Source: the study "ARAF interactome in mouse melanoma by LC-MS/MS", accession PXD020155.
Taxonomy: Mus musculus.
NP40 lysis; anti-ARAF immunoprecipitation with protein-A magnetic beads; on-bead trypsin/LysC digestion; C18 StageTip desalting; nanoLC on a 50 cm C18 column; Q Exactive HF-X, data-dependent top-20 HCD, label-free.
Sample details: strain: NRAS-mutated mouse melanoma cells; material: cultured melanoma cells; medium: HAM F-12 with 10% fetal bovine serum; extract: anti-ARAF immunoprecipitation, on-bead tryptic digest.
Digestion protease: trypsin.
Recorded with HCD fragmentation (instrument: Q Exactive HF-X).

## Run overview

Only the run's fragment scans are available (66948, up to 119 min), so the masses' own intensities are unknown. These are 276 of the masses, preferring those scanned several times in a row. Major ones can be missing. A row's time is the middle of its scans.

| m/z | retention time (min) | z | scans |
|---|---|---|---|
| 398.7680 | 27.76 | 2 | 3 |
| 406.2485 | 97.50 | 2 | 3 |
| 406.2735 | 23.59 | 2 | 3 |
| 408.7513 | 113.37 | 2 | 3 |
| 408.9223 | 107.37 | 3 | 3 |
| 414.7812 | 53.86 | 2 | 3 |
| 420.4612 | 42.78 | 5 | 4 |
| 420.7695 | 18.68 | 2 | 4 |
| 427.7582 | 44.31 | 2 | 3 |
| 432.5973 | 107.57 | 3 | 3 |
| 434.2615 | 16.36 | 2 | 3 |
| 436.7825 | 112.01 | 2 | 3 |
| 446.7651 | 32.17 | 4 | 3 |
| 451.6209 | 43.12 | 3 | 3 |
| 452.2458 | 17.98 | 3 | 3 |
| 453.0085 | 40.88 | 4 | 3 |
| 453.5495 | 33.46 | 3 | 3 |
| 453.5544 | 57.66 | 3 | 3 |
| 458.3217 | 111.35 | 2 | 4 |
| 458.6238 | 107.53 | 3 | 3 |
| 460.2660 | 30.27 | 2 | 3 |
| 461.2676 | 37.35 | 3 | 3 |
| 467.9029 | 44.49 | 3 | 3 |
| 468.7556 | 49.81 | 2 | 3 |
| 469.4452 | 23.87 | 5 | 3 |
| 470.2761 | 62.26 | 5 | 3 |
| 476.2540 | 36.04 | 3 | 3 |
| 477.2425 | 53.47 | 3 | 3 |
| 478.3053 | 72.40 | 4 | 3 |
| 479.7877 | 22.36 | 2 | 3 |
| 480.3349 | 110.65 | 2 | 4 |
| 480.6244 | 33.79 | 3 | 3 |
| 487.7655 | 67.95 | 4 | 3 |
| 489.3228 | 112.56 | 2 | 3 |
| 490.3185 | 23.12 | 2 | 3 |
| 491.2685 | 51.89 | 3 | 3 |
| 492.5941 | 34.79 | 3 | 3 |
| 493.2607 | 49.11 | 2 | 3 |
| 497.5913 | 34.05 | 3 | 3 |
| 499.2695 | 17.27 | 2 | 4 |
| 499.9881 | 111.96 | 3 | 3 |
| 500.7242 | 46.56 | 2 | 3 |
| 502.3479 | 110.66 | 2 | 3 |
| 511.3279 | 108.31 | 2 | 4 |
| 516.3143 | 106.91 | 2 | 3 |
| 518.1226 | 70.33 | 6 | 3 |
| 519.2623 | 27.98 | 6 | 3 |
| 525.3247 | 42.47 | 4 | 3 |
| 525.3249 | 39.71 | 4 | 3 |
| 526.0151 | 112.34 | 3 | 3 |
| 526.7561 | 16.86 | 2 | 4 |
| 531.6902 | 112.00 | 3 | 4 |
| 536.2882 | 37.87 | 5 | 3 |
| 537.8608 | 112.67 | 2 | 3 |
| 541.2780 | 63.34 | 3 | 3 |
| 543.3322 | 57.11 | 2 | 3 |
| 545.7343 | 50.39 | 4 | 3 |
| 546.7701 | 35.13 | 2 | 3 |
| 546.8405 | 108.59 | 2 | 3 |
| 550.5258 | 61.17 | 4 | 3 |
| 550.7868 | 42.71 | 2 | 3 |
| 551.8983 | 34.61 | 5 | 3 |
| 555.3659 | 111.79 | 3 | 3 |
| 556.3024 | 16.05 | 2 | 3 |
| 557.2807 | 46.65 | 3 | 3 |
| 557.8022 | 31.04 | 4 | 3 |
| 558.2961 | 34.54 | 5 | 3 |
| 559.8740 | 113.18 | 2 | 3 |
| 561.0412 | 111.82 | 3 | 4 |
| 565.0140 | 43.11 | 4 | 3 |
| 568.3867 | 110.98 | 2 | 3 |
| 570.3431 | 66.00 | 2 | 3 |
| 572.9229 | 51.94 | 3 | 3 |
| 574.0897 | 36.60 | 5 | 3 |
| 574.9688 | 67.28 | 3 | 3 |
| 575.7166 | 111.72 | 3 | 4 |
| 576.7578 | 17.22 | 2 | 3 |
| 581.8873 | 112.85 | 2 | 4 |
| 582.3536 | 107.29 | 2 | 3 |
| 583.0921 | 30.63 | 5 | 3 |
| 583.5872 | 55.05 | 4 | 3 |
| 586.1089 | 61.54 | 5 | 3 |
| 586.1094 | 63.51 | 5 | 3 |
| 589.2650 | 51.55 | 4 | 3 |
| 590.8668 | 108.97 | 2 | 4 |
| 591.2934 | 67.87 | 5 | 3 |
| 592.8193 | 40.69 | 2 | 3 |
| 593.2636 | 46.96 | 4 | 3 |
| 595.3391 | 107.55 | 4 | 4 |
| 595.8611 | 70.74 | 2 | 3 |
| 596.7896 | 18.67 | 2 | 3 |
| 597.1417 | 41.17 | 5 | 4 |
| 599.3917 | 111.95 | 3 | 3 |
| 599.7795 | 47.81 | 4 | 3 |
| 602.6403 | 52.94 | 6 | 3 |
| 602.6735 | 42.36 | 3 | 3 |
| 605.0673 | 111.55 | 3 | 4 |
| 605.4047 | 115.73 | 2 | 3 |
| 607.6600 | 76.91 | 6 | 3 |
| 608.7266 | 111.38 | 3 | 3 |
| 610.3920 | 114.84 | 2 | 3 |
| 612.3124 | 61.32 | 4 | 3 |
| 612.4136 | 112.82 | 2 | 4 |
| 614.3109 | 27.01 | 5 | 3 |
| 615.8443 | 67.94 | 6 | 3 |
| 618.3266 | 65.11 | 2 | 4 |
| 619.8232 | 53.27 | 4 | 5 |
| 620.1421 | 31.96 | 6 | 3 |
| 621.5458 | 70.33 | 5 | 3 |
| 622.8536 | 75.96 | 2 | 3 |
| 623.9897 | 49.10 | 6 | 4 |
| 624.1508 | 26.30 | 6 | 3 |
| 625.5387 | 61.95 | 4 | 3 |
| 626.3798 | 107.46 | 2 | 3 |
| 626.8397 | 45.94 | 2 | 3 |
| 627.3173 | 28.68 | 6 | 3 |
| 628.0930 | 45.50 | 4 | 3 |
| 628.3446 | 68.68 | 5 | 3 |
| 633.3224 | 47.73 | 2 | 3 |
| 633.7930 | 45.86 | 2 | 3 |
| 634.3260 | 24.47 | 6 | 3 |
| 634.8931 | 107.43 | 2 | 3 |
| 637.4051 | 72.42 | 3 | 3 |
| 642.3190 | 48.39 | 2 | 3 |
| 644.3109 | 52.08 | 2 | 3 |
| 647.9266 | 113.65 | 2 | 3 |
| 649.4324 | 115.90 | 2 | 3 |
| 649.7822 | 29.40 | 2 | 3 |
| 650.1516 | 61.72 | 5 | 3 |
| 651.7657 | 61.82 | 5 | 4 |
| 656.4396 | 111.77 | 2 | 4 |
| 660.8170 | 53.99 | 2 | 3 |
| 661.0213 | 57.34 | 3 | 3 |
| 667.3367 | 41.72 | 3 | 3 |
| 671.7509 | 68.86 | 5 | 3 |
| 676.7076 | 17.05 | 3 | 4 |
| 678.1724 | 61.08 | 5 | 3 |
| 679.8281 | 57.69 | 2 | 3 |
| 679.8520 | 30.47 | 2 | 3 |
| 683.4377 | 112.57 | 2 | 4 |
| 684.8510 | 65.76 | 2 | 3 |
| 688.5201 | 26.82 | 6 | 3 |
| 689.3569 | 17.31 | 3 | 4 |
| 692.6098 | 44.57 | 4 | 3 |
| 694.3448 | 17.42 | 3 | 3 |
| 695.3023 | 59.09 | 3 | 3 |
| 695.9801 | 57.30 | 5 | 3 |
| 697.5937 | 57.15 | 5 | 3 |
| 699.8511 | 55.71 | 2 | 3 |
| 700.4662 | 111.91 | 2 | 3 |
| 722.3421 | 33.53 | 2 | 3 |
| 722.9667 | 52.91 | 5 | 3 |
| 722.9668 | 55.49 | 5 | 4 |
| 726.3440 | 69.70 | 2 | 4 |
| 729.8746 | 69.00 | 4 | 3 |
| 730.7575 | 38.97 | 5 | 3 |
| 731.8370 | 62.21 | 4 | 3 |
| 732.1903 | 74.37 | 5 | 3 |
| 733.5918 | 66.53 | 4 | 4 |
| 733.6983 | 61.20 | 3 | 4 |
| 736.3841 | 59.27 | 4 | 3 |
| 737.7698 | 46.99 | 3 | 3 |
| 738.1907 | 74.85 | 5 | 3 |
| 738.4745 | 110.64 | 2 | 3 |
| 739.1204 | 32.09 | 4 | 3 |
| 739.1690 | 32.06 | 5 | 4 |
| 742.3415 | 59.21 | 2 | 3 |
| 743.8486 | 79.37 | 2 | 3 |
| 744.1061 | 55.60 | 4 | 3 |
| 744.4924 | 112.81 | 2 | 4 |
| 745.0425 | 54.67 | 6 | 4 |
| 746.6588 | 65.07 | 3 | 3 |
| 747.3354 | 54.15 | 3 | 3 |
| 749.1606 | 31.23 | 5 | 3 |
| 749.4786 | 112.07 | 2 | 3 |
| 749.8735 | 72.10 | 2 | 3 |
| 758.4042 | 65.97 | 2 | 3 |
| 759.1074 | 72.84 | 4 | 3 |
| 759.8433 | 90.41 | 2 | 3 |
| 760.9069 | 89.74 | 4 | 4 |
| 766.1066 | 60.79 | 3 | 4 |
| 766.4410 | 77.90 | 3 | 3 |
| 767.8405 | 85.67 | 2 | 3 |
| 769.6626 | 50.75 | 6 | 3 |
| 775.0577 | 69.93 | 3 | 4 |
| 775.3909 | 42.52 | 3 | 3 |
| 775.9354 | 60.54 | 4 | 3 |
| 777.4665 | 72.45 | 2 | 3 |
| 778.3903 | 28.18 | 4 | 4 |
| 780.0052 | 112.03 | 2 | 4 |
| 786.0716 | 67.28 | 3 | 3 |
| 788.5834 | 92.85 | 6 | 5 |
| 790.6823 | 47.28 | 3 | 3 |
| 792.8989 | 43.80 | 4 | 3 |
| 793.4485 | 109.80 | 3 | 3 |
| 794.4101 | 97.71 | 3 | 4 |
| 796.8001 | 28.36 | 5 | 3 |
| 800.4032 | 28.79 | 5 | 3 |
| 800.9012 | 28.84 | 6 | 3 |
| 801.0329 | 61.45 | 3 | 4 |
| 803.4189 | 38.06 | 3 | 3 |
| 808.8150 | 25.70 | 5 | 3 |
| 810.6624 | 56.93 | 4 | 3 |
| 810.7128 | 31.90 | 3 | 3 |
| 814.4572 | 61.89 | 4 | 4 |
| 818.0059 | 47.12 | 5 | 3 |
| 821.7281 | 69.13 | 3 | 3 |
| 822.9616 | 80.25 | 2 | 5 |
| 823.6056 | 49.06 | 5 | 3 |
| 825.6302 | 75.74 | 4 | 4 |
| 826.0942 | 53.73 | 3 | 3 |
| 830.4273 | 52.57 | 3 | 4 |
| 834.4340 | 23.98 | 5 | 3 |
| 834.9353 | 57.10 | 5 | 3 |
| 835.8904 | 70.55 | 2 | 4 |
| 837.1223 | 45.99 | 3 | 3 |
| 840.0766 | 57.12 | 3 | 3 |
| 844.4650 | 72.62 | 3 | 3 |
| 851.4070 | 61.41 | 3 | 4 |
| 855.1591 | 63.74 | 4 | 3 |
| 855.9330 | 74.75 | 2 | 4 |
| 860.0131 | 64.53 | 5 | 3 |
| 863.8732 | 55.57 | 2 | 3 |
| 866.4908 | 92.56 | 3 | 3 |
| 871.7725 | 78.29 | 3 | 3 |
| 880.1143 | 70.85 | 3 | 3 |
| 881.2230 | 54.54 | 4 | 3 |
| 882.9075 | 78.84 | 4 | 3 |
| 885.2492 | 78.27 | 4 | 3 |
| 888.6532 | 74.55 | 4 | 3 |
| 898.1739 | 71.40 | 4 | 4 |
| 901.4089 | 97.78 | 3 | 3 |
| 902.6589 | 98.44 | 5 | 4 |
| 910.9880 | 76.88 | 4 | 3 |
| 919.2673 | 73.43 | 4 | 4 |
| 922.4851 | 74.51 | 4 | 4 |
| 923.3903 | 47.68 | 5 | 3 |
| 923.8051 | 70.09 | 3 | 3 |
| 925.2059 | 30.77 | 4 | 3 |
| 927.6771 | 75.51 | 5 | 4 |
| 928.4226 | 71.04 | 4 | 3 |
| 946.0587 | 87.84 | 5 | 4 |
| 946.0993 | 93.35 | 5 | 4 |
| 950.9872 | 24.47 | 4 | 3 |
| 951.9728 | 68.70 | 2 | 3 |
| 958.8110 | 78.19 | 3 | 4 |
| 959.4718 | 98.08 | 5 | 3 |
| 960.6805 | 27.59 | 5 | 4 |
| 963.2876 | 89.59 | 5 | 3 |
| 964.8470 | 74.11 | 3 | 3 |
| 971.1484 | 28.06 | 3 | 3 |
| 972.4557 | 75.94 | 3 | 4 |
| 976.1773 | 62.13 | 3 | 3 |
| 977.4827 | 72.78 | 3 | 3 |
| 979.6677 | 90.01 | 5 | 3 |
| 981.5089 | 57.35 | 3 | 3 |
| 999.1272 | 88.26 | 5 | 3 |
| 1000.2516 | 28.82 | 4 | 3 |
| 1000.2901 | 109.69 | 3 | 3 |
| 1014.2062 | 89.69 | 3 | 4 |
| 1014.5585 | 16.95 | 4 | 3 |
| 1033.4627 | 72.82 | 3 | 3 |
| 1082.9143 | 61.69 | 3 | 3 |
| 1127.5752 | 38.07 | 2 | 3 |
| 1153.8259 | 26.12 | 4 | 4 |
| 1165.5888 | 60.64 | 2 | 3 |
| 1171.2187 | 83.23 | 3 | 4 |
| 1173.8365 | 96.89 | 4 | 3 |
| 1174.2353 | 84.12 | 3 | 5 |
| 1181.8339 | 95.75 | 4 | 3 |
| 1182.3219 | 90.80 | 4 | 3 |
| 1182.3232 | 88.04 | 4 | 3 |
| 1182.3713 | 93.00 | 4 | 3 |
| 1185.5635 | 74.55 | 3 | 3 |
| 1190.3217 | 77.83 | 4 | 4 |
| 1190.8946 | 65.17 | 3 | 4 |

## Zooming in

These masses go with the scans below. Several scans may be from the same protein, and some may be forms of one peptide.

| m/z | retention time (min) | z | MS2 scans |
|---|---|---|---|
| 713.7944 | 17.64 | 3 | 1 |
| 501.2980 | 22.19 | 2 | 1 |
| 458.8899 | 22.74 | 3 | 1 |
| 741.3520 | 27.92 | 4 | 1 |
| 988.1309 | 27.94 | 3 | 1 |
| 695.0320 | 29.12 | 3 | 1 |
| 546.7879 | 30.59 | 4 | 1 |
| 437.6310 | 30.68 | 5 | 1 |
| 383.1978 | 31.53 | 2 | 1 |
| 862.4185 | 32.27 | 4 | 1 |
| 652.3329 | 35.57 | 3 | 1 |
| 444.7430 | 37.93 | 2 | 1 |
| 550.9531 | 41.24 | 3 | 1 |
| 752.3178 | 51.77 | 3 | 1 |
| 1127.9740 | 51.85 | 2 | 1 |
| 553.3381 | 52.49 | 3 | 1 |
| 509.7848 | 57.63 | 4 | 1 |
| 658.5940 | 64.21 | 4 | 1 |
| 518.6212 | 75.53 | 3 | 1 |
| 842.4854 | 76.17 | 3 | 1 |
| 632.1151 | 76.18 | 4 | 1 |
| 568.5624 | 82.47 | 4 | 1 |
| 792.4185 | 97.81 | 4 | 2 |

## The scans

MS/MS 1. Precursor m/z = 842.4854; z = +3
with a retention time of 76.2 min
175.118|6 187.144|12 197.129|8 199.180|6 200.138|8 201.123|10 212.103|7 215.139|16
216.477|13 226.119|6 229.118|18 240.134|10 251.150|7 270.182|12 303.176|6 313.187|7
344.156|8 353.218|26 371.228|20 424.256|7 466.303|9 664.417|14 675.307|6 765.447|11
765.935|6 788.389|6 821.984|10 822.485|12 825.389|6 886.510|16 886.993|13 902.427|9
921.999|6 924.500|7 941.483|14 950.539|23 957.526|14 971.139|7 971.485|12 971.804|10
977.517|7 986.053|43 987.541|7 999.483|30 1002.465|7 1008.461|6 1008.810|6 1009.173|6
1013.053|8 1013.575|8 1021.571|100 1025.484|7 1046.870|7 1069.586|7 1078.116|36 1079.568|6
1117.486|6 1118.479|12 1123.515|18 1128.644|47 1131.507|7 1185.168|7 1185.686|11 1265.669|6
Suggested sequence: GVITIAAQELSDNRVITLSLAGRK
How sure: probable
Fragment assignments:
187.144,internal IT-CO
197.129,internal IT-H2O
201.123,internal LS
215.139,internal IT
270.182,b3
353.218,b4-H2O
371.228,b4
466.303,b5-H2O
664.417,y12^2+
765.447,y14^2+
821.984,y15^2+
822.485,y15^2+ isotope
886.510,y16^2+
950.539,y17^2+
986.053,y18^2+
1013.053,y19-NH3^2+
1021.571,y19^2+
1069.586,y20-NH3^2+
1078.116,y20^2+
1128.644,y21^2+
1185.168,y22^2+

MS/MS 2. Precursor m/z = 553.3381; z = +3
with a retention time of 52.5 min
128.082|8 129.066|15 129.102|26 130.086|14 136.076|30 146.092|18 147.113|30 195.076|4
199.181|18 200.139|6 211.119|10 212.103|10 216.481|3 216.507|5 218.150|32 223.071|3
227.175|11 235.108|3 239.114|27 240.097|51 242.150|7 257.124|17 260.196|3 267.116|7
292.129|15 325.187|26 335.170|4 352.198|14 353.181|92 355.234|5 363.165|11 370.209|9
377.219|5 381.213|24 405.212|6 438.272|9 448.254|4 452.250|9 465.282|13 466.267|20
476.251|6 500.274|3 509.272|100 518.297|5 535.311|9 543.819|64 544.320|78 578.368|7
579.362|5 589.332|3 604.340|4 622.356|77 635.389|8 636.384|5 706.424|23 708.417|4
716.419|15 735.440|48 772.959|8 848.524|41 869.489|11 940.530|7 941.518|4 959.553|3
Suggested sequence: ILFLRQQIKELEK
How sure: probable
Fragment assignments:
129.102,y1-H2O
130.086,y1-NH3
147.113,y1
199.181,a2
227.175,b2
500.274,y4-H2O
635.389,b10^2+
716.419,y11^2+
772.959,y12^2+

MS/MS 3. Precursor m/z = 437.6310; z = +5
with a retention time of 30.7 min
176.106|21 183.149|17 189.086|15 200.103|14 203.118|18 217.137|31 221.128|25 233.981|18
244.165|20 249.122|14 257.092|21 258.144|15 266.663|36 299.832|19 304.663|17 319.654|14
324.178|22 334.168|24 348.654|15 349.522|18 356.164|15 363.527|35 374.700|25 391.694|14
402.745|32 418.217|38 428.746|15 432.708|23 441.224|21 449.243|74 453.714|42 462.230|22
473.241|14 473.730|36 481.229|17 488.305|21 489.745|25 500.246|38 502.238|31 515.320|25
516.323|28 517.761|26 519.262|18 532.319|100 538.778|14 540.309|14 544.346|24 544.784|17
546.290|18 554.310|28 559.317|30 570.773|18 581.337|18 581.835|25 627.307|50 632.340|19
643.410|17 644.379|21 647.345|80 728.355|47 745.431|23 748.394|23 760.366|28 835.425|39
Suggested sequence: NGFTLHRNPIAQSTDGARTK
How sure: probable
Fragment assignments:
266.663,y5^2+
324.178,y6^2+
374.700,y7^2+
418.217,y8^2+
462.230,b8-NH3^2+
473.241,y9-H2O^2+
473.730,y9-NH3^2+
517.761,y10^2+
519.262,b9^2+
532.319,y5
647.345,y6
748.394,y7
835.425,y8

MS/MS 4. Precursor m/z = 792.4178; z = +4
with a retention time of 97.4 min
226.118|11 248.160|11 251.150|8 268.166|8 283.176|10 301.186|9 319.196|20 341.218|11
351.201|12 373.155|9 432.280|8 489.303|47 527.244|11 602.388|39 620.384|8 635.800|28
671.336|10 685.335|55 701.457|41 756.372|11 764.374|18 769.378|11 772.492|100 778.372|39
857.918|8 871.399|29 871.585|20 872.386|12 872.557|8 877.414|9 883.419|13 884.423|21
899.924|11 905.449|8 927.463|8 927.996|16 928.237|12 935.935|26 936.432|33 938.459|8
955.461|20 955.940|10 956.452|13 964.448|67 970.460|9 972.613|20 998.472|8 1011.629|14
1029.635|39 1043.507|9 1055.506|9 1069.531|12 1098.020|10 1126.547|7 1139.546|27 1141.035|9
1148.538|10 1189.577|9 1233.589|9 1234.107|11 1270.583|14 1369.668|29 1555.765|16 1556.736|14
Suggested sequence: IGFSEGRHAWEVWWEGPLGTVAVIGIATK
How sure: confident
Fragment assignments:
248.160,y2
268.166,internal GPL
301.186,y3-H2O
319.196,y3
341.218,internal AVIG
432.280,y4
489.303,y5
602.388,y6
620.384,y13^2+
635.800,b11^2+
685.335,b12^2+
701.457,y7
769.378,b13-H2O^2+
772.492,y8
778.372,b13^2+
871.399,b14^2+
884.423,b8
935.935,b15^2+
936.432,b15^2+ isotope
938.459,b9-NH3
955.461,b9
955.940,b16-NH3^2+
964.448,b16^2+
972.613,y10
1011.629,y11-H2O
1029.635,y11
1069.531,b18^2+
1098.020,b19^2+
1139.546,b20-H2O^2+
1148.538,b20^2+
1189.577,b21-NH3^2+
1233.589,b22^2+
1270.583,b11
1369.668,b12
1555.765,b13

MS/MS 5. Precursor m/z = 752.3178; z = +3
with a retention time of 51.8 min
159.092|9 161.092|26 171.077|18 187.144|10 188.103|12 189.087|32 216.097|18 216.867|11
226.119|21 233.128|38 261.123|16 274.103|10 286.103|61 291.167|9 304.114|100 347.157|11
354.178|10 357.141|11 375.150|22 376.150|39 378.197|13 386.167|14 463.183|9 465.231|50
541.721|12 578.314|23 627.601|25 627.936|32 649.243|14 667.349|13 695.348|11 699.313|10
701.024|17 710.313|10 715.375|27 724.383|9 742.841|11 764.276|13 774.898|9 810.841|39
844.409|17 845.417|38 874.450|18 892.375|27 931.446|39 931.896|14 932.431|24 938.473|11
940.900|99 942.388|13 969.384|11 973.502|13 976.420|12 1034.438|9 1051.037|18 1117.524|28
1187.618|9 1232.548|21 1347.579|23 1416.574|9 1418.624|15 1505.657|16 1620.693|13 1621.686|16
Suggested sequence: TSDAPYDSADDWSEHISSSGK
How sure: confident
Fragment assignments:
159.092,Imm-W
161.092,a2
171.077,b2-H2O
189.087,b2
233.128,internal PY-CO
261.123,internal PY
274.103,internal SDA
286.103,b3-H2O
291.167,y3
304.114,b3
347.157,a4
357.141,b4-H2O
375.150,b4
376.150,internal PYD
378.197,y4
463.183,internal PYDS
465.231,y5
578.314,y6
649.243,internal PYDSAD
715.375,y7
810.841,y15^2+
844.409,y8
892.375,y16^2+
931.446,y9
931.896,y17-H2O^2+
940.900,y17^2+
976.420,y18^2+
1117.524,y10
1232.548,y11
1347.579,y12
1418.624,y13
1505.657,y14
1620.693,y15
1621.686,y15 isotope

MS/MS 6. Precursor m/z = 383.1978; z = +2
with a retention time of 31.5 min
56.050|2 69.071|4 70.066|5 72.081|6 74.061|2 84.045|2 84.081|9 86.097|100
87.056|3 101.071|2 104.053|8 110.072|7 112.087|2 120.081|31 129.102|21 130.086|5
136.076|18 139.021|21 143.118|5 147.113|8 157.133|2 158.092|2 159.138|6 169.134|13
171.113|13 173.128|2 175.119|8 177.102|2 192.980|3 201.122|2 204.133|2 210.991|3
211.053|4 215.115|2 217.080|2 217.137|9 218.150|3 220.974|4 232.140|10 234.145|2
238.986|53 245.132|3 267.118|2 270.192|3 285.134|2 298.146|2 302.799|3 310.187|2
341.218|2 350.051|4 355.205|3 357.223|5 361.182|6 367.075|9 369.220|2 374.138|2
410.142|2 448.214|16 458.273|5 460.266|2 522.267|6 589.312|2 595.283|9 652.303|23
Suggested sequence: IGFSEGR
How sure: confident
Fragment assignments:
84.045,Imm-E-H2O
86.097,Imm-L/I
112.087,Imm-R-NH3
120.081,Imm-F
143.118,a2
158.092,y1-NH3
171.113,b2
175.119,y1
215.115,y2-NH3
217.080,internal SE
232.140,y2
298.146,y5^2+
361.182,y3
448.214,y4
595.283,y5
652.303,y6

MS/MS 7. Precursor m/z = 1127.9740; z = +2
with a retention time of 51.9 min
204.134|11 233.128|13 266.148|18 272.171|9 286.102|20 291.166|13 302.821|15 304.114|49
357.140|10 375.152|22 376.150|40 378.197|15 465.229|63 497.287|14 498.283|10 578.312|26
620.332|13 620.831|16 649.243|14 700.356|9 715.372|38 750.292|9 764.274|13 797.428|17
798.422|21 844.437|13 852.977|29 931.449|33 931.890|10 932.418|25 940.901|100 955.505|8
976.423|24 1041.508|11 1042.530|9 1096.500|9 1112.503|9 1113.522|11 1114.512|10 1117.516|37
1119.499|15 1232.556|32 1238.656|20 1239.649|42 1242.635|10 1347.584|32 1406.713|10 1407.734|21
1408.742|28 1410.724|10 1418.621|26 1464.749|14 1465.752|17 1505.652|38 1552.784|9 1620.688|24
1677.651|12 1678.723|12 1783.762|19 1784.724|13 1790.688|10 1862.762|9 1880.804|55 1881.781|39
Same neutral mass as scan 5, at another charge and at about the same time. Shared peaks include scan 5's y10, y11, y12, y13, y14, y15, y17^2+ and y18^2+.
Suggested sequence: TSDAPYDSADDWSEHISSSGK
How sure: confident
Fragment assignments:
204.134,y2
286.102,b3-H2O
291.166,y3
304.114,b3
357.140,b4-H2O
375.152,b4
376.150,internal PYD
378.197,y4
465.229,y5
578.312,y6
649.243,internal PYDSAD
715.372,y7
750.292,b7
931.449,y9
931.890,y17-H2O^2+
940.901,y17^2+
976.423,y18^2+
1117.516,y10
1232.556,y11
1347.584,y12
1418.621,y13
1505.652,y14
1620.688,y15
1677.651,b15
1783.762,y16
1790.688,b16
1862.762,y17-H2O
1880.804,y17

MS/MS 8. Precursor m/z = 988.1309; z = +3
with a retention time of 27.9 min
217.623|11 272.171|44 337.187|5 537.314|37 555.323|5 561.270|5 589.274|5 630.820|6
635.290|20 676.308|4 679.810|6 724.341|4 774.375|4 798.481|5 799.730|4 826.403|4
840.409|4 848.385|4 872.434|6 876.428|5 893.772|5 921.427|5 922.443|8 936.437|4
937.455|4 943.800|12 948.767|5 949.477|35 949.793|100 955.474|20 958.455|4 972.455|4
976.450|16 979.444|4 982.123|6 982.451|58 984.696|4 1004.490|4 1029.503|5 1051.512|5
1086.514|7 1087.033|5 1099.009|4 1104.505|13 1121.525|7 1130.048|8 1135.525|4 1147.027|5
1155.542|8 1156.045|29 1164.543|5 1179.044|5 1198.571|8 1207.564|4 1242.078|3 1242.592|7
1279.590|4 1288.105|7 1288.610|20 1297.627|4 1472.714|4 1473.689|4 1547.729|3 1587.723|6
Suggested sequence: QGPVSHSATQQPVTADKQQSHDPVS(ph)PR
How sure: probable
Fragment assignments:
272.171,y2
537.314,y5-H3PO4
561.270,b11^2+
589.274,b6-NH3
630.820,y11-H3PO4^2+
635.290,y5
676.308,b7-NH3
679.810,y11^2+
774.375,y14-H3PO4^2+
848.385,b9-NH3
872.434,y16-H3PO4^2+
876.428,y8-H3PO4
921.427,y16^2+
922.443,b18-NH3^2+
955.474,parent-H3PO4^3+
976.450,b10-NH3
982.123,parent-H2O^3+
982.451,parent-NH3^3+
1004.490,y9-H3PO4
1029.503,b20-H2O^2+
1104.505,b11-NH3
1121.525,b11
1130.048,y21-H3PO4^2+
1135.525,y20^2+
1155.542,b22-H2O^2+
1156.045,b22-NH3^2+
1164.543,b22^2+
1179.044,y21^2+
1198.571,y22-H3PO4^2+
1472.714,b15-NH3
1587.723,b16-NH3

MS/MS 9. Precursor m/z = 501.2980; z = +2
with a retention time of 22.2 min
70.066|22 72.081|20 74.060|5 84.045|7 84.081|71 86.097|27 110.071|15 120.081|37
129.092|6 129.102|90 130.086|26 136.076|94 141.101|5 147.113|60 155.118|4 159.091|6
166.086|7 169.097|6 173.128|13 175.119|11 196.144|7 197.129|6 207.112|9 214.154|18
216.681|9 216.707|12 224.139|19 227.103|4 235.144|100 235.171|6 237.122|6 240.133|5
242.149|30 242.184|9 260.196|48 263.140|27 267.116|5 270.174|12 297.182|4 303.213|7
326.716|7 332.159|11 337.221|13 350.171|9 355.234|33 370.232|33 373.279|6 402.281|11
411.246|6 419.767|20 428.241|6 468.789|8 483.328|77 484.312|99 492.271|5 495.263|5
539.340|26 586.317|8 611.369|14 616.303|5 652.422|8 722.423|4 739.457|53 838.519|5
Suggested sequence: YVSLHVRK
How sure: confident
Fragment assignments:
72.081,Imm-V
84.081,Imm-K-NH3
86.097,Imm-L/I
110.071,Imm-H
129.102,y1-H2O
130.086,y1-NH3
136.076,Imm-Y
147.113,y1
235.144,a2
263.140,b2
270.174,y4^2+
303.213,y2
326.716,y5^2+
332.159,b3-H2O
350.171,b3
370.232,y6^2+
402.281,y3
419.767,y7^2+
428.241,b7^2+
539.340,y4
652.422,y5
722.423,y6-NH3
739.457,y6
838.519,y7

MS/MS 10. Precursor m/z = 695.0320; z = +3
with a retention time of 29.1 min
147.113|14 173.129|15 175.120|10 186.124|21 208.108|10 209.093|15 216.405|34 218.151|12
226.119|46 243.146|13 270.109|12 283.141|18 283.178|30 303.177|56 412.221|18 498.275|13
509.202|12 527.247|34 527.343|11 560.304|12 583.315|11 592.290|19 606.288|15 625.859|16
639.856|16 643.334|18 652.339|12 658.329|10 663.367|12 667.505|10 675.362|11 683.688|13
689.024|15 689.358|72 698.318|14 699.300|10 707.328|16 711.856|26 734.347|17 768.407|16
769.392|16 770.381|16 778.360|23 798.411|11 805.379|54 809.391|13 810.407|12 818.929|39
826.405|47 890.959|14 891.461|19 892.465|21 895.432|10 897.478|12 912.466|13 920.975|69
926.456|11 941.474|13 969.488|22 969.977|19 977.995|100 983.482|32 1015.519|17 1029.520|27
Suggested sequence: KNGFTLHRNPIAQSTDGAR
How sure: confident
Fragment assignments:
175.120,y1
226.119,b2-NH3
243.146,b2
283.141,b3-NH3
303.177,y3
583.315,b10^2+
606.288,y6
639.856,b11^2+
643.334,y12^2+
689.024,parent-H2O^3+
689.358,parent-NH3^3+
711.856,y13^2+
734.347,y7
768.407,y14^2+
805.379,y8
810.407,y15-NH3^2+
818.929,y15^2+
890.959,b16^2+
891.461,b16^2+ isotope
892.465,y16^2+
912.466,y17-NH3^2+
920.975,y17^2+
969.488,y18-NH3^2+
977.995,y18^2+
1015.519,y10

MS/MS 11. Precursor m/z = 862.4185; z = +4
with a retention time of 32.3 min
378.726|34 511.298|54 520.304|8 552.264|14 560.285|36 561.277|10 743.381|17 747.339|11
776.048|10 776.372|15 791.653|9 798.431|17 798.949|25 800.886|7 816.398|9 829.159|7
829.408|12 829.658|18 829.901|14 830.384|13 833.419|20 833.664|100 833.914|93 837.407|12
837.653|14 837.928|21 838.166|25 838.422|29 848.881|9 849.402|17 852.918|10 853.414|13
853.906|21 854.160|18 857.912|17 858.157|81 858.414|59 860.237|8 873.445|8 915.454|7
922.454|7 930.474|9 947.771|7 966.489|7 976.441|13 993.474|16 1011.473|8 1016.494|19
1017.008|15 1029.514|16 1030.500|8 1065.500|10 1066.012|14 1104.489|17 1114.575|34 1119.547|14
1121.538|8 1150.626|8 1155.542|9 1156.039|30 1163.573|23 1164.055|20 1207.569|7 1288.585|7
Compared with scan 8, this peptide measures about 484.27 Da heavier. Shared peaks include scan 8's b11 and b11^2+. Shifted by that mass, divided by the ion's charge: that scan's y5 to 1119.547 (y9 here), y16^2+ to 1163.573 (y20^2+ here).
Suggested sequence: QGPVSHSATQQPVTADKQQSHDPVS(ph)PRSLQR
How sure: possible
Other candidates: QGPVSHSATQQPVTADKQQSHDPVSPRS(ph)LQR, unlikely
Fragment assignments, assuming the first:
378.726,y6^2+
511.298,y9-H3PO4^2+
552.264,b11-H2O^2+
560.285,y9^2+
561.277,b11^2+
747.339,b8-NH3
776.048,y20^3+
837.928,parent-H3PO4^4+
849.402,y14-NH3^2+
857.912,y14^2+
858.157,parent-NH3^4+
858.414,b17-NH3^2+
922.454,b18-NH3^2+
930.474,y16-H3PO4^2+
976.441,b10-NH3
993.474,b10
1029.514,b20-H2O^2+
1065.500,y18^2+
1104.489,b11-NH3
1114.575,y20-H3PO4^2+
1119.547,y9
1121.538,b11
1155.542,b22-H2O^2+
1156.039,b22-NH3^2+
1163.573,y20^2+

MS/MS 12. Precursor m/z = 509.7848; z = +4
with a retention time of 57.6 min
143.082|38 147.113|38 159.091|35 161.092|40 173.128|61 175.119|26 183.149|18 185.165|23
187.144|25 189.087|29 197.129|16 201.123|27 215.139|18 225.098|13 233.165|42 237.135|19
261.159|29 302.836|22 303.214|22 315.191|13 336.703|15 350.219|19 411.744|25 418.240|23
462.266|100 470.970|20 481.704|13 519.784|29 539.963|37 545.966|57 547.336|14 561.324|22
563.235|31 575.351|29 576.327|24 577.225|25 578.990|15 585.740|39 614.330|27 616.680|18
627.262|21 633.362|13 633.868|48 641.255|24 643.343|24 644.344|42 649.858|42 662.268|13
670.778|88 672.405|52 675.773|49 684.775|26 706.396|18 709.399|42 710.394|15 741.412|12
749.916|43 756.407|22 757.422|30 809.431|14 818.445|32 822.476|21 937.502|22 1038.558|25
Suggested sequence: STLVHSLFLTDLYKDRK
How sure: confident
Fragment assignments:
147.113,y1
161.092,a2
189.087,b2
237.135,y5^3+
303.214,y2
350.219,internal LVH
411.744,y6^2+
418.240,y3
519.784,y8^2+
545.966,y13^3+
576.327,y9^2+
578.990,y14^3+
616.680,y15^3+
649.858,y10^2+
706.396,y11^2+
709.399,y5
749.916,y12^2+
809.431,y13-H2O^2+
818.445,y13^2+
822.476,y6
937.502,y7
1038.558,y8

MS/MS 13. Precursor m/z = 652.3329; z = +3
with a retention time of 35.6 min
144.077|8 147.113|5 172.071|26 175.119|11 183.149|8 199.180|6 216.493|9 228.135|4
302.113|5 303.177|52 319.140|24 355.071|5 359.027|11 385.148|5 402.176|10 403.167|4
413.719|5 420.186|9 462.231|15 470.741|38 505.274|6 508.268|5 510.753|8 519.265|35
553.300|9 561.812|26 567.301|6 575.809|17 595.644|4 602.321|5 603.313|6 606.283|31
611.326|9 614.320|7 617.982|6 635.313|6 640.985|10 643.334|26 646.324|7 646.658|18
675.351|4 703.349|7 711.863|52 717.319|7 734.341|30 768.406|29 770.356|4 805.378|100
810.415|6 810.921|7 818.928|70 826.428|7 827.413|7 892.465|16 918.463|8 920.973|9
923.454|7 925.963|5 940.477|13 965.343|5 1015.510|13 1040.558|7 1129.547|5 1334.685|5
Against scan 10, the neutral mass is about 128.10 Da lighter. Recurring here: that scan's y8, y10, y12^2+, y13^2+, y14^2+, y15^2+, y16^2+ and y17^2+. Shifted by that mass, divided by the ion's charge: that scan's b10^2+ to 519.265 (b9^2+ here), b11^2+ to 575.809 (b10^2+ here).
Suggested sequence: NGFTLHRNPIAQSTDGAR
How sure: confident
Fragment assignments:
144.077,a2
172.071,b2
175.119,y1
302.113,b3-NH3
303.177,y3
319.140,b3
402.176,b4-H2O
413.719,b7^2+
420.186,b4
462.231,b8-NH3^2+
470.741,b8^2+
510.753,b9-NH3^2+
519.265,b9^2+
575.809,b10^2+
602.321,b11-H2O^2+
606.283,y6
611.326,b11^2+
614.320,y17^3+
643.334,y12^2+
646.324,parent-H2O^3+
646.658,parent-NH3^3+
675.351,b12^2+
703.349,y13-NH3^2+
711.863,y13^2+
717.319,y7-NH3
734.341,y7
768.406,y14^2+
805.378,y8
810.415,y15-NH3^2+
810.921,y15-NH3^2+ isotope
818.928,y15^2+
826.428,b7
892.465,y16^2+
918.463,y9
920.973,y17^2+
923.454,b8-NH3
940.477,b8
1015.510,y10

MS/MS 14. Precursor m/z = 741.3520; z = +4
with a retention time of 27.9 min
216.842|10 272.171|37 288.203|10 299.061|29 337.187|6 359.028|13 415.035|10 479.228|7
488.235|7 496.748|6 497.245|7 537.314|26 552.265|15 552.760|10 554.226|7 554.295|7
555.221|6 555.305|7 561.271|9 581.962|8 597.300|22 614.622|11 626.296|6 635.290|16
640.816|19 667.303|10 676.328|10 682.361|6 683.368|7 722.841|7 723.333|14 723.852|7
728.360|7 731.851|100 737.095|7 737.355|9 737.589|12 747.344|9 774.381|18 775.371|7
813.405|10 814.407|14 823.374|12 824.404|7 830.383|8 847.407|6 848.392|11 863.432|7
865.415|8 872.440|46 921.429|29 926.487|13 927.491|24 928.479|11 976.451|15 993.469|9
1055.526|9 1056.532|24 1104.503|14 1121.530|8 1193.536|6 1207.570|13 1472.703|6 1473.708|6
The same neutral mass as scan 8, at another charge and at about the same time. The peaks in common include that scan's b11, b11^2+, y2, y5 and y16^2+.
Suggested sequence: QGPVSHSATQQPVTADKQQSHDPVS(ph)PR
How sure: probable
Fragment assignments:
272.171,y2
488.235,b10-H2O^2+
497.245,b10^2+
537.314,y5-H3PO4
552.265,b11-H2O^2+
552.760,b11-NH3^2+
561.271,b11^2+
614.622,y16^3+
635.290,y5
723.852,y13-H3PO4^2+
737.095,parent-NH3^4+
747.344,b8-NH3
774.381,y14-H3PO4^2+
823.374,y14^2+
847.407,b9-H2O
848.392,b9-NH3
865.415,b9
872.440,y16-H3PO4^2+
921.429,y16^2+
976.451,b10-NH3
993.469,b10
1104.503,b11-NH3
1121.530,b11
1472.703,b15-NH3
1473.708,b15-NH3 isotope

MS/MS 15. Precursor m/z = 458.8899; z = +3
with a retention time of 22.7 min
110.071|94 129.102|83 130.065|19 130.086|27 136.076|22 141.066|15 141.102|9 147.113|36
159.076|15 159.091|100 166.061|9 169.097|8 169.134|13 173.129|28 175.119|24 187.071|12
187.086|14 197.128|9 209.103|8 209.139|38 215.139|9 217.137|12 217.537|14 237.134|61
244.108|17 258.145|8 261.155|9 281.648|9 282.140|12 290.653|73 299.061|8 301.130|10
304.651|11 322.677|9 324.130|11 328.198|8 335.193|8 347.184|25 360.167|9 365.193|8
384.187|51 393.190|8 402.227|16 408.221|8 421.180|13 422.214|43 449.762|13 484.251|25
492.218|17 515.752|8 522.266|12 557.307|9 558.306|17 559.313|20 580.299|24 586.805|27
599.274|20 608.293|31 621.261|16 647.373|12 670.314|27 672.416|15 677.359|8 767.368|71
Suggested sequence: HVQGWPADHAEK
How sure: confident
Fragment assignments:
110.071,Imm-H
129.102,y1-H2O
130.086,y1-NH3
141.102,internal PA-CO
147.113,y1
159.076,internal AD-CO
159.091,Imm-W
169.097,internal PA
187.071,internal AD
209.103,internal HA
209.139,a2
237.134,b2
244.108,internal GW
258.145,y2-H2O
304.651,b5^2+
324.130,internal ADH
347.184,b3-H2O
365.193,b3
384.187,y7^2+
421.180,internal PADH
422.214,b4
484.251,y4
492.218,internal PADHA
580.299,a5
599.274,y5
608.293,b5
621.261,internal PADHAE
670.314,y6
767.368,y7

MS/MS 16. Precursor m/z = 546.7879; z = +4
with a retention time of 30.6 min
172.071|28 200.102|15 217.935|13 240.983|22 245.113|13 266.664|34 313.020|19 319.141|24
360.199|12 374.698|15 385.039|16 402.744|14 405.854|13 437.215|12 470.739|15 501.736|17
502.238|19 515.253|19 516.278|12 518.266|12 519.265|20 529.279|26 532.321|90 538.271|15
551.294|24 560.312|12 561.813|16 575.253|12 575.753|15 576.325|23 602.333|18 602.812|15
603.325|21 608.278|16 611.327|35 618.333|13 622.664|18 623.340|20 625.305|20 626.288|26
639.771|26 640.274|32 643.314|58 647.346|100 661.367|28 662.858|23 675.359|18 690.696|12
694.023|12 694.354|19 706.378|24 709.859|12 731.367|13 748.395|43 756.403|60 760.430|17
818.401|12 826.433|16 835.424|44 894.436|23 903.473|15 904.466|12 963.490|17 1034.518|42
The same neutral mass as scan 3, in a different charge state and at about the same time. Recurring here: scan 3's b9^2+, y5, y5^2+, y6, y7, y7^2+ and y8.
Suggested sequence: NGFTLHRNPIAQSTDGARTK
How sure: confident
Fragment assignments:
172.071,b2
200.102,internal AQ
266.664,y5^2+
319.141,b3
374.698,y7^2+
470.739,b8^2+
515.253,b5-H2O
519.265,b9^2+
532.321,y5
551.294,y15^3+
602.333,b11-H2O^2+
602.812,b11-NH3^2+
611.327,b11^2+
622.664,y17^3+
647.346,y6
675.359,b12^2+
690.696,y19^3+
709.859,b13-H2O^2+
731.367,y7-NH3
748.395,y7
818.401,y8-NH3
826.433,b7
835.424,y8
963.490,y9
1034.518,y10

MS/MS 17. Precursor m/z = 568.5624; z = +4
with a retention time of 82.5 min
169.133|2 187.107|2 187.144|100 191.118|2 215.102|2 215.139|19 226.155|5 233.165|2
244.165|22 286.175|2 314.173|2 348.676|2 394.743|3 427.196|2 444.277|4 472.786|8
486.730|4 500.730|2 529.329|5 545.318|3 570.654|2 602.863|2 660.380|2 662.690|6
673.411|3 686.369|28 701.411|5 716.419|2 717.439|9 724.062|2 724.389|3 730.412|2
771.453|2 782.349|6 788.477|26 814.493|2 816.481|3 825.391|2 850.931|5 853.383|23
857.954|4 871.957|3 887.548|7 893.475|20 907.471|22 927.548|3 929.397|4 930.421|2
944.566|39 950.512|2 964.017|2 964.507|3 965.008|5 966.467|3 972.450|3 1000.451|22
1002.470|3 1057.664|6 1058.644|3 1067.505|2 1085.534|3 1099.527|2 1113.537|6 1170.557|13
Suggested sequence: TLAFERGYEFLGVAFRGLPK
How sure: confident
Fragment assignments:
187.144,a2
215.139,b2
226.155,y2-H2O
244.165,y2
286.175,b3
394.743,y7^2+
444.277,y8^2+
472.786,y9^2+
529.329,y10^2+
570.654,y15^3+
602.863,y11^2+
662.690,y17^3+
686.369,y18^3+
717.439,y6
724.062,y19^3+
771.453,y7-NH3
788.477,y7
887.548,y8
927.548,y9-NH3
944.566,y9
1067.505,b9

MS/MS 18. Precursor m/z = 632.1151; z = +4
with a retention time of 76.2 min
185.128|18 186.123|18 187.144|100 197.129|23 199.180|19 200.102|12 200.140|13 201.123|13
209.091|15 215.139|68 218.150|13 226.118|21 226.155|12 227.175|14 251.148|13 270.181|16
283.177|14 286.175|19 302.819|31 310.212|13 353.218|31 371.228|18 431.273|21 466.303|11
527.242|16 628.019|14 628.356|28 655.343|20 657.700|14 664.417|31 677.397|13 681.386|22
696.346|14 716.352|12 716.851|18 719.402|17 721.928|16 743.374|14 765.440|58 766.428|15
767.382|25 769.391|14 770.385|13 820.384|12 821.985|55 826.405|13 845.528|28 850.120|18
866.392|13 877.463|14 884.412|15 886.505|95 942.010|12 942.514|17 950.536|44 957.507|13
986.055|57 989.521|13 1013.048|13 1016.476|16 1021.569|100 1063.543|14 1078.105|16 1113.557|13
The same neutral mass as scan 1, at another charge and at about the same time. Recurring here: scan 1's y12^2+, y14^2+, y15^2+, y16^2+, y17^2+, y18^2+, y19^2+ and y20^2+.
Suggested sequence: GVITIAAQELSDNRVITLSLAGRK
How sure: confident
Fragment assignments:
185.128,internal IA
187.144,internal IT-CO
197.129,internal IT-H2O
200.102,internal AQ
201.123,internal LS
215.139,internal IT
270.181,b3
286.175,internal TIA
353.218,b4-H2O
371.228,b4
431.273,y4
466.303,b5-H2O
657.700,y18^3+
664.417,y12^2+
681.386,y19^3+
721.928,y13^2+
765.440,y14^2+
821.985,y15^2+
845.528,y8
886.505,y16^2+
942.010,y17-NH3^2+
942.514,y17-NH3^2+ isotope
950.536,y17^2+
986.055,y18^2+
1013.048,y19-NH3^2+
1021.569,y19^2+
1078.105,y20^2+

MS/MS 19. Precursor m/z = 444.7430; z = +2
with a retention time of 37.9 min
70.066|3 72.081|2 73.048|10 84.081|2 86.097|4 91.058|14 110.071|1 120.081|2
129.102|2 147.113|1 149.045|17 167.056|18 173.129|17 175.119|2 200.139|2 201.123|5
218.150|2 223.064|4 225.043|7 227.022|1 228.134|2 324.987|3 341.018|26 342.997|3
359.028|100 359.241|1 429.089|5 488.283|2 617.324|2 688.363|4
Suggested sequence: SLAEEALR
How sure: probable
Fragment assignments:
86.097,Imm-L/I
173.129,a2
175.119,y1
201.123,b2
359.241,y3
488.283,y4
617.324,y5
688.363,y6

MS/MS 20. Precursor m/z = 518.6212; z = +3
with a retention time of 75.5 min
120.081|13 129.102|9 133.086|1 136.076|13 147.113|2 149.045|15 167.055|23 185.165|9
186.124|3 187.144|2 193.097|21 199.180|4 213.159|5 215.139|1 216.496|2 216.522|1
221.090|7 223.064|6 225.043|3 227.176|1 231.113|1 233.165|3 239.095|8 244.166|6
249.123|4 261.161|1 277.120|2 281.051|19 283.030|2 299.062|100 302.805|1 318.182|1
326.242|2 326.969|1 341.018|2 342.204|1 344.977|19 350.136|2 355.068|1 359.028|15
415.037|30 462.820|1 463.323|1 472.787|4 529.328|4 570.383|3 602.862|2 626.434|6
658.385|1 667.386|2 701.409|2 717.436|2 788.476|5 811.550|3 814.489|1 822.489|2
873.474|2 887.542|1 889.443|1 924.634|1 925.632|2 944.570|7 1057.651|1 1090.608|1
Against scan 17, the neutral mass is about 717.38 Da lighter. The peaks in common include scan 17's y2, y6, y7, y8, y9, y9^2+, y10^2+ and y11^2+. Shifted by that mass: scan 17's b9 to 350.136 (b3 here).
Suggested sequence: GYEFLGVAFRGLPK
How sure: confident
Fragment assignments:
120.081,Imm-F
129.102,y1-H2O
136.076,Imm-Y
147.113,y1
193.097,a2
221.090,b2
244.166,y2
318.182,internal FLG
350.136,b3
472.787,y9^2+
529.328,y10^2+
602.862,y11^2+
658.385,y12-H2O^2+
667.386,y12^2+
717.436,y6
788.476,y7
887.542,y8
944.570,y9
1057.651,y10

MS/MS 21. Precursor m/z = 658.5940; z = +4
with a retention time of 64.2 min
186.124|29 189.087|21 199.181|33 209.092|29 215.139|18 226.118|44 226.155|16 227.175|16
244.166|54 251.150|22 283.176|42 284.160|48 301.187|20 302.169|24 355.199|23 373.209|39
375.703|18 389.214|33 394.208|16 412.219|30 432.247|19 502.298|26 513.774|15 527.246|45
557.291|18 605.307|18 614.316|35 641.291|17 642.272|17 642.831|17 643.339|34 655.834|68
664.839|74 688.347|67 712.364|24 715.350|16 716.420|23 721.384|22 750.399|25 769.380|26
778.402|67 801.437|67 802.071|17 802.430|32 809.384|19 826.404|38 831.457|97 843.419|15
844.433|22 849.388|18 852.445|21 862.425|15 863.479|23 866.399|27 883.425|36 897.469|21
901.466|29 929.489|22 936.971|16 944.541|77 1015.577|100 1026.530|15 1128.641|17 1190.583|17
Suggested sequence: SNRAALHLYSNTLNFQISEVEPK
How sure: confident
Fragment assignments:
226.155,y2-H2O
244.166,y2
355.199,y3-H2O
373.209,y3
375.703,b7^2+
432.247,b8^2+
513.774,b9^2+
557.291,b10^2+
605.307,b11-H2O^2+
614.316,b11^2+
643.339,y11-H2O^2+
655.834,b12-H2O^2+
664.839,b12^2+
688.347,y6
712.364,b13-H2O^2+
721.384,b13^2+
750.399,b7
778.402,b14^2+
801.437,y7
843.419,b15-NH3^2+
863.479,b8
929.489,y8
1026.530,b9
1190.583,y10
Apparently also in the isolation window: TSIAIDTIINQK, charge 2, m/z 658.87; its peaks: b2 189.087, b3 302.169, y3 389.214, y4 502.298, y7 831.457, y8 944.541, y9 1015.577

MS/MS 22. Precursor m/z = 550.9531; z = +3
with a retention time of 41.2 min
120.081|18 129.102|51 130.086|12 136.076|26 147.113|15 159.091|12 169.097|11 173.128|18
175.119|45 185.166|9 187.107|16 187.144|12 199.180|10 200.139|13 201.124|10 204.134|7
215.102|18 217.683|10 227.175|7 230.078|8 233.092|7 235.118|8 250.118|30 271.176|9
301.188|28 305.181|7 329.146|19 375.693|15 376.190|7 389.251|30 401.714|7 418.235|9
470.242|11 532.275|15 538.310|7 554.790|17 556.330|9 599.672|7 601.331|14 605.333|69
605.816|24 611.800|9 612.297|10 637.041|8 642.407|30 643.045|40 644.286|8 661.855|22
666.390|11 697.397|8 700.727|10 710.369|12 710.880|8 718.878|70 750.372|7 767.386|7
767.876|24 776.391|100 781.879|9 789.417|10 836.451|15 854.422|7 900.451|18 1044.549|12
Suggested sequence: VDNLTYRTSPDTLR
How sure: confident
Fragment assignments:
136.076,Imm-Y
175.119,y1
187.107,a2
215.102,b2
271.176,y2-NH3
329.146,b3
389.251,y3
554.790,y9^2+
601.331,y5
661.855,y11^2+
710.369,y12-NH3^2+
718.878,y12^2+
767.386,y13-H2O^2+
767.876,y13-NH3^2+
776.391,y13^2+
789.417,y7

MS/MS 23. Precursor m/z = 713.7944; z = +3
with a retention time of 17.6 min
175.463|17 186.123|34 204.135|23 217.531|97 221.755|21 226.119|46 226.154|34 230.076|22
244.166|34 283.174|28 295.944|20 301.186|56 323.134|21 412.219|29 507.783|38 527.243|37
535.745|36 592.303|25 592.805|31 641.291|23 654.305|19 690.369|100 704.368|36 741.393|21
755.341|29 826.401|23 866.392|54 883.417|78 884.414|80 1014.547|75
Suggested sequence: no reliable match

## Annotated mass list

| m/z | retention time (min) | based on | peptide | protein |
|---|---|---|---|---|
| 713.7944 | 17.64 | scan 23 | not assigned | - |
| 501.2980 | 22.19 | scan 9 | YVSLHVRK | Naa10 (or a close relative) |
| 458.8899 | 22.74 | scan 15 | HVQGWPADHAEK | Wac |
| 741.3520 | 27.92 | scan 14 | QGPVSHSATQQPVTADKQQSHDPVS(ph)PR | Wac |
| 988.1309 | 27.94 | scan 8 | QGPVSHSATQQPVTADKQQSHDPVS(ph)PR | Wac |
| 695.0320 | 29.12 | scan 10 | KNGFTLHRNPIAQSTDGAR | Fbxo45 |
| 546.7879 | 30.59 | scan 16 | NGFTLHRNPIAQSTDGARTK | Fbxo45 |
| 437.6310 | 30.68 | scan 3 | NGFTLHRNPIAQSTDGARTK | Fbxo45 |
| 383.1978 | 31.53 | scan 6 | IGFSEGR | Fbxo45 |
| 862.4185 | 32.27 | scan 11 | QGPVSHSATQQPVTADKQQSHDPVS(ph)PRSLQR (uncertain) | Wac, if the peptide is right |
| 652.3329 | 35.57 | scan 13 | NGFTLHRNPIAQSTDGAR | Fbxo45 |
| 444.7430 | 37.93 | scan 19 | SLAEEALR | Fbxo45 |
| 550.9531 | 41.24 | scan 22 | VDNLTYRTSPDTLR | Srsf2 |
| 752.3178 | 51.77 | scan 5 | TSDAPYDSADDWSEHISSSGK | Wac |
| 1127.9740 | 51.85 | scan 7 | TSDAPYDSADDWSEHISSSGK | Wac |
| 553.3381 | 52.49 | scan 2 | ILFLRQQIKELEK | Wac |
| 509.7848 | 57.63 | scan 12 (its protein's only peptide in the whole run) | STLVHSLFLTDLYKDRK | Septin5 (rests on one peptide) |
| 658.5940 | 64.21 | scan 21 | SNRAALHLYSNTLNFQISEVEPK | Naa10 |
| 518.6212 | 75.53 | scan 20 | GYEFLGVAFRGLPK | Fbxo45 |
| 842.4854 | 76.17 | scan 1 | GVITIAAQELSDNRVITLSLAGRK | Cpne2 |
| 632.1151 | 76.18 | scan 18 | GVITIAAQELSDNRVITLSLAGRK | Cpne2 |
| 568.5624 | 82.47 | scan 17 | TLAFERGYEFLGVAFRGLPK | Fbxo45 |
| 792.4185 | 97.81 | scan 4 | IGFSEGRHAWEVWWEGPLGTVAVIGIATK | Fbxo45 |

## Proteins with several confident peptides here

- Scans 2, 5, 7, 8, 14 and 15: 4 peptides of WW domain-containing adapter protein with coiled-coil (Wac, Q924H7). These scans cover residues 124-144, 487-513, 569-580 and 625-637 of its 646 residues. Scan 11 may belong here too.
- Scans 3, 4, 6, 10, 13, 16, 17, 19 and 20: 8 peptides of F-box/SPRY domain-containing protein 1 (Fbxo45, Q8K3B1). These scans cover residues 86-93, 127-176 and 240-259 of its 286 residues.
- Scans 9 and 21: 2 peptides of N-alpha-acetyltransferase 10 (Naa10, Q9QY36). These scans cover residues 106-136 of its 235 residues. 1 of the peptides could also come from a close relative.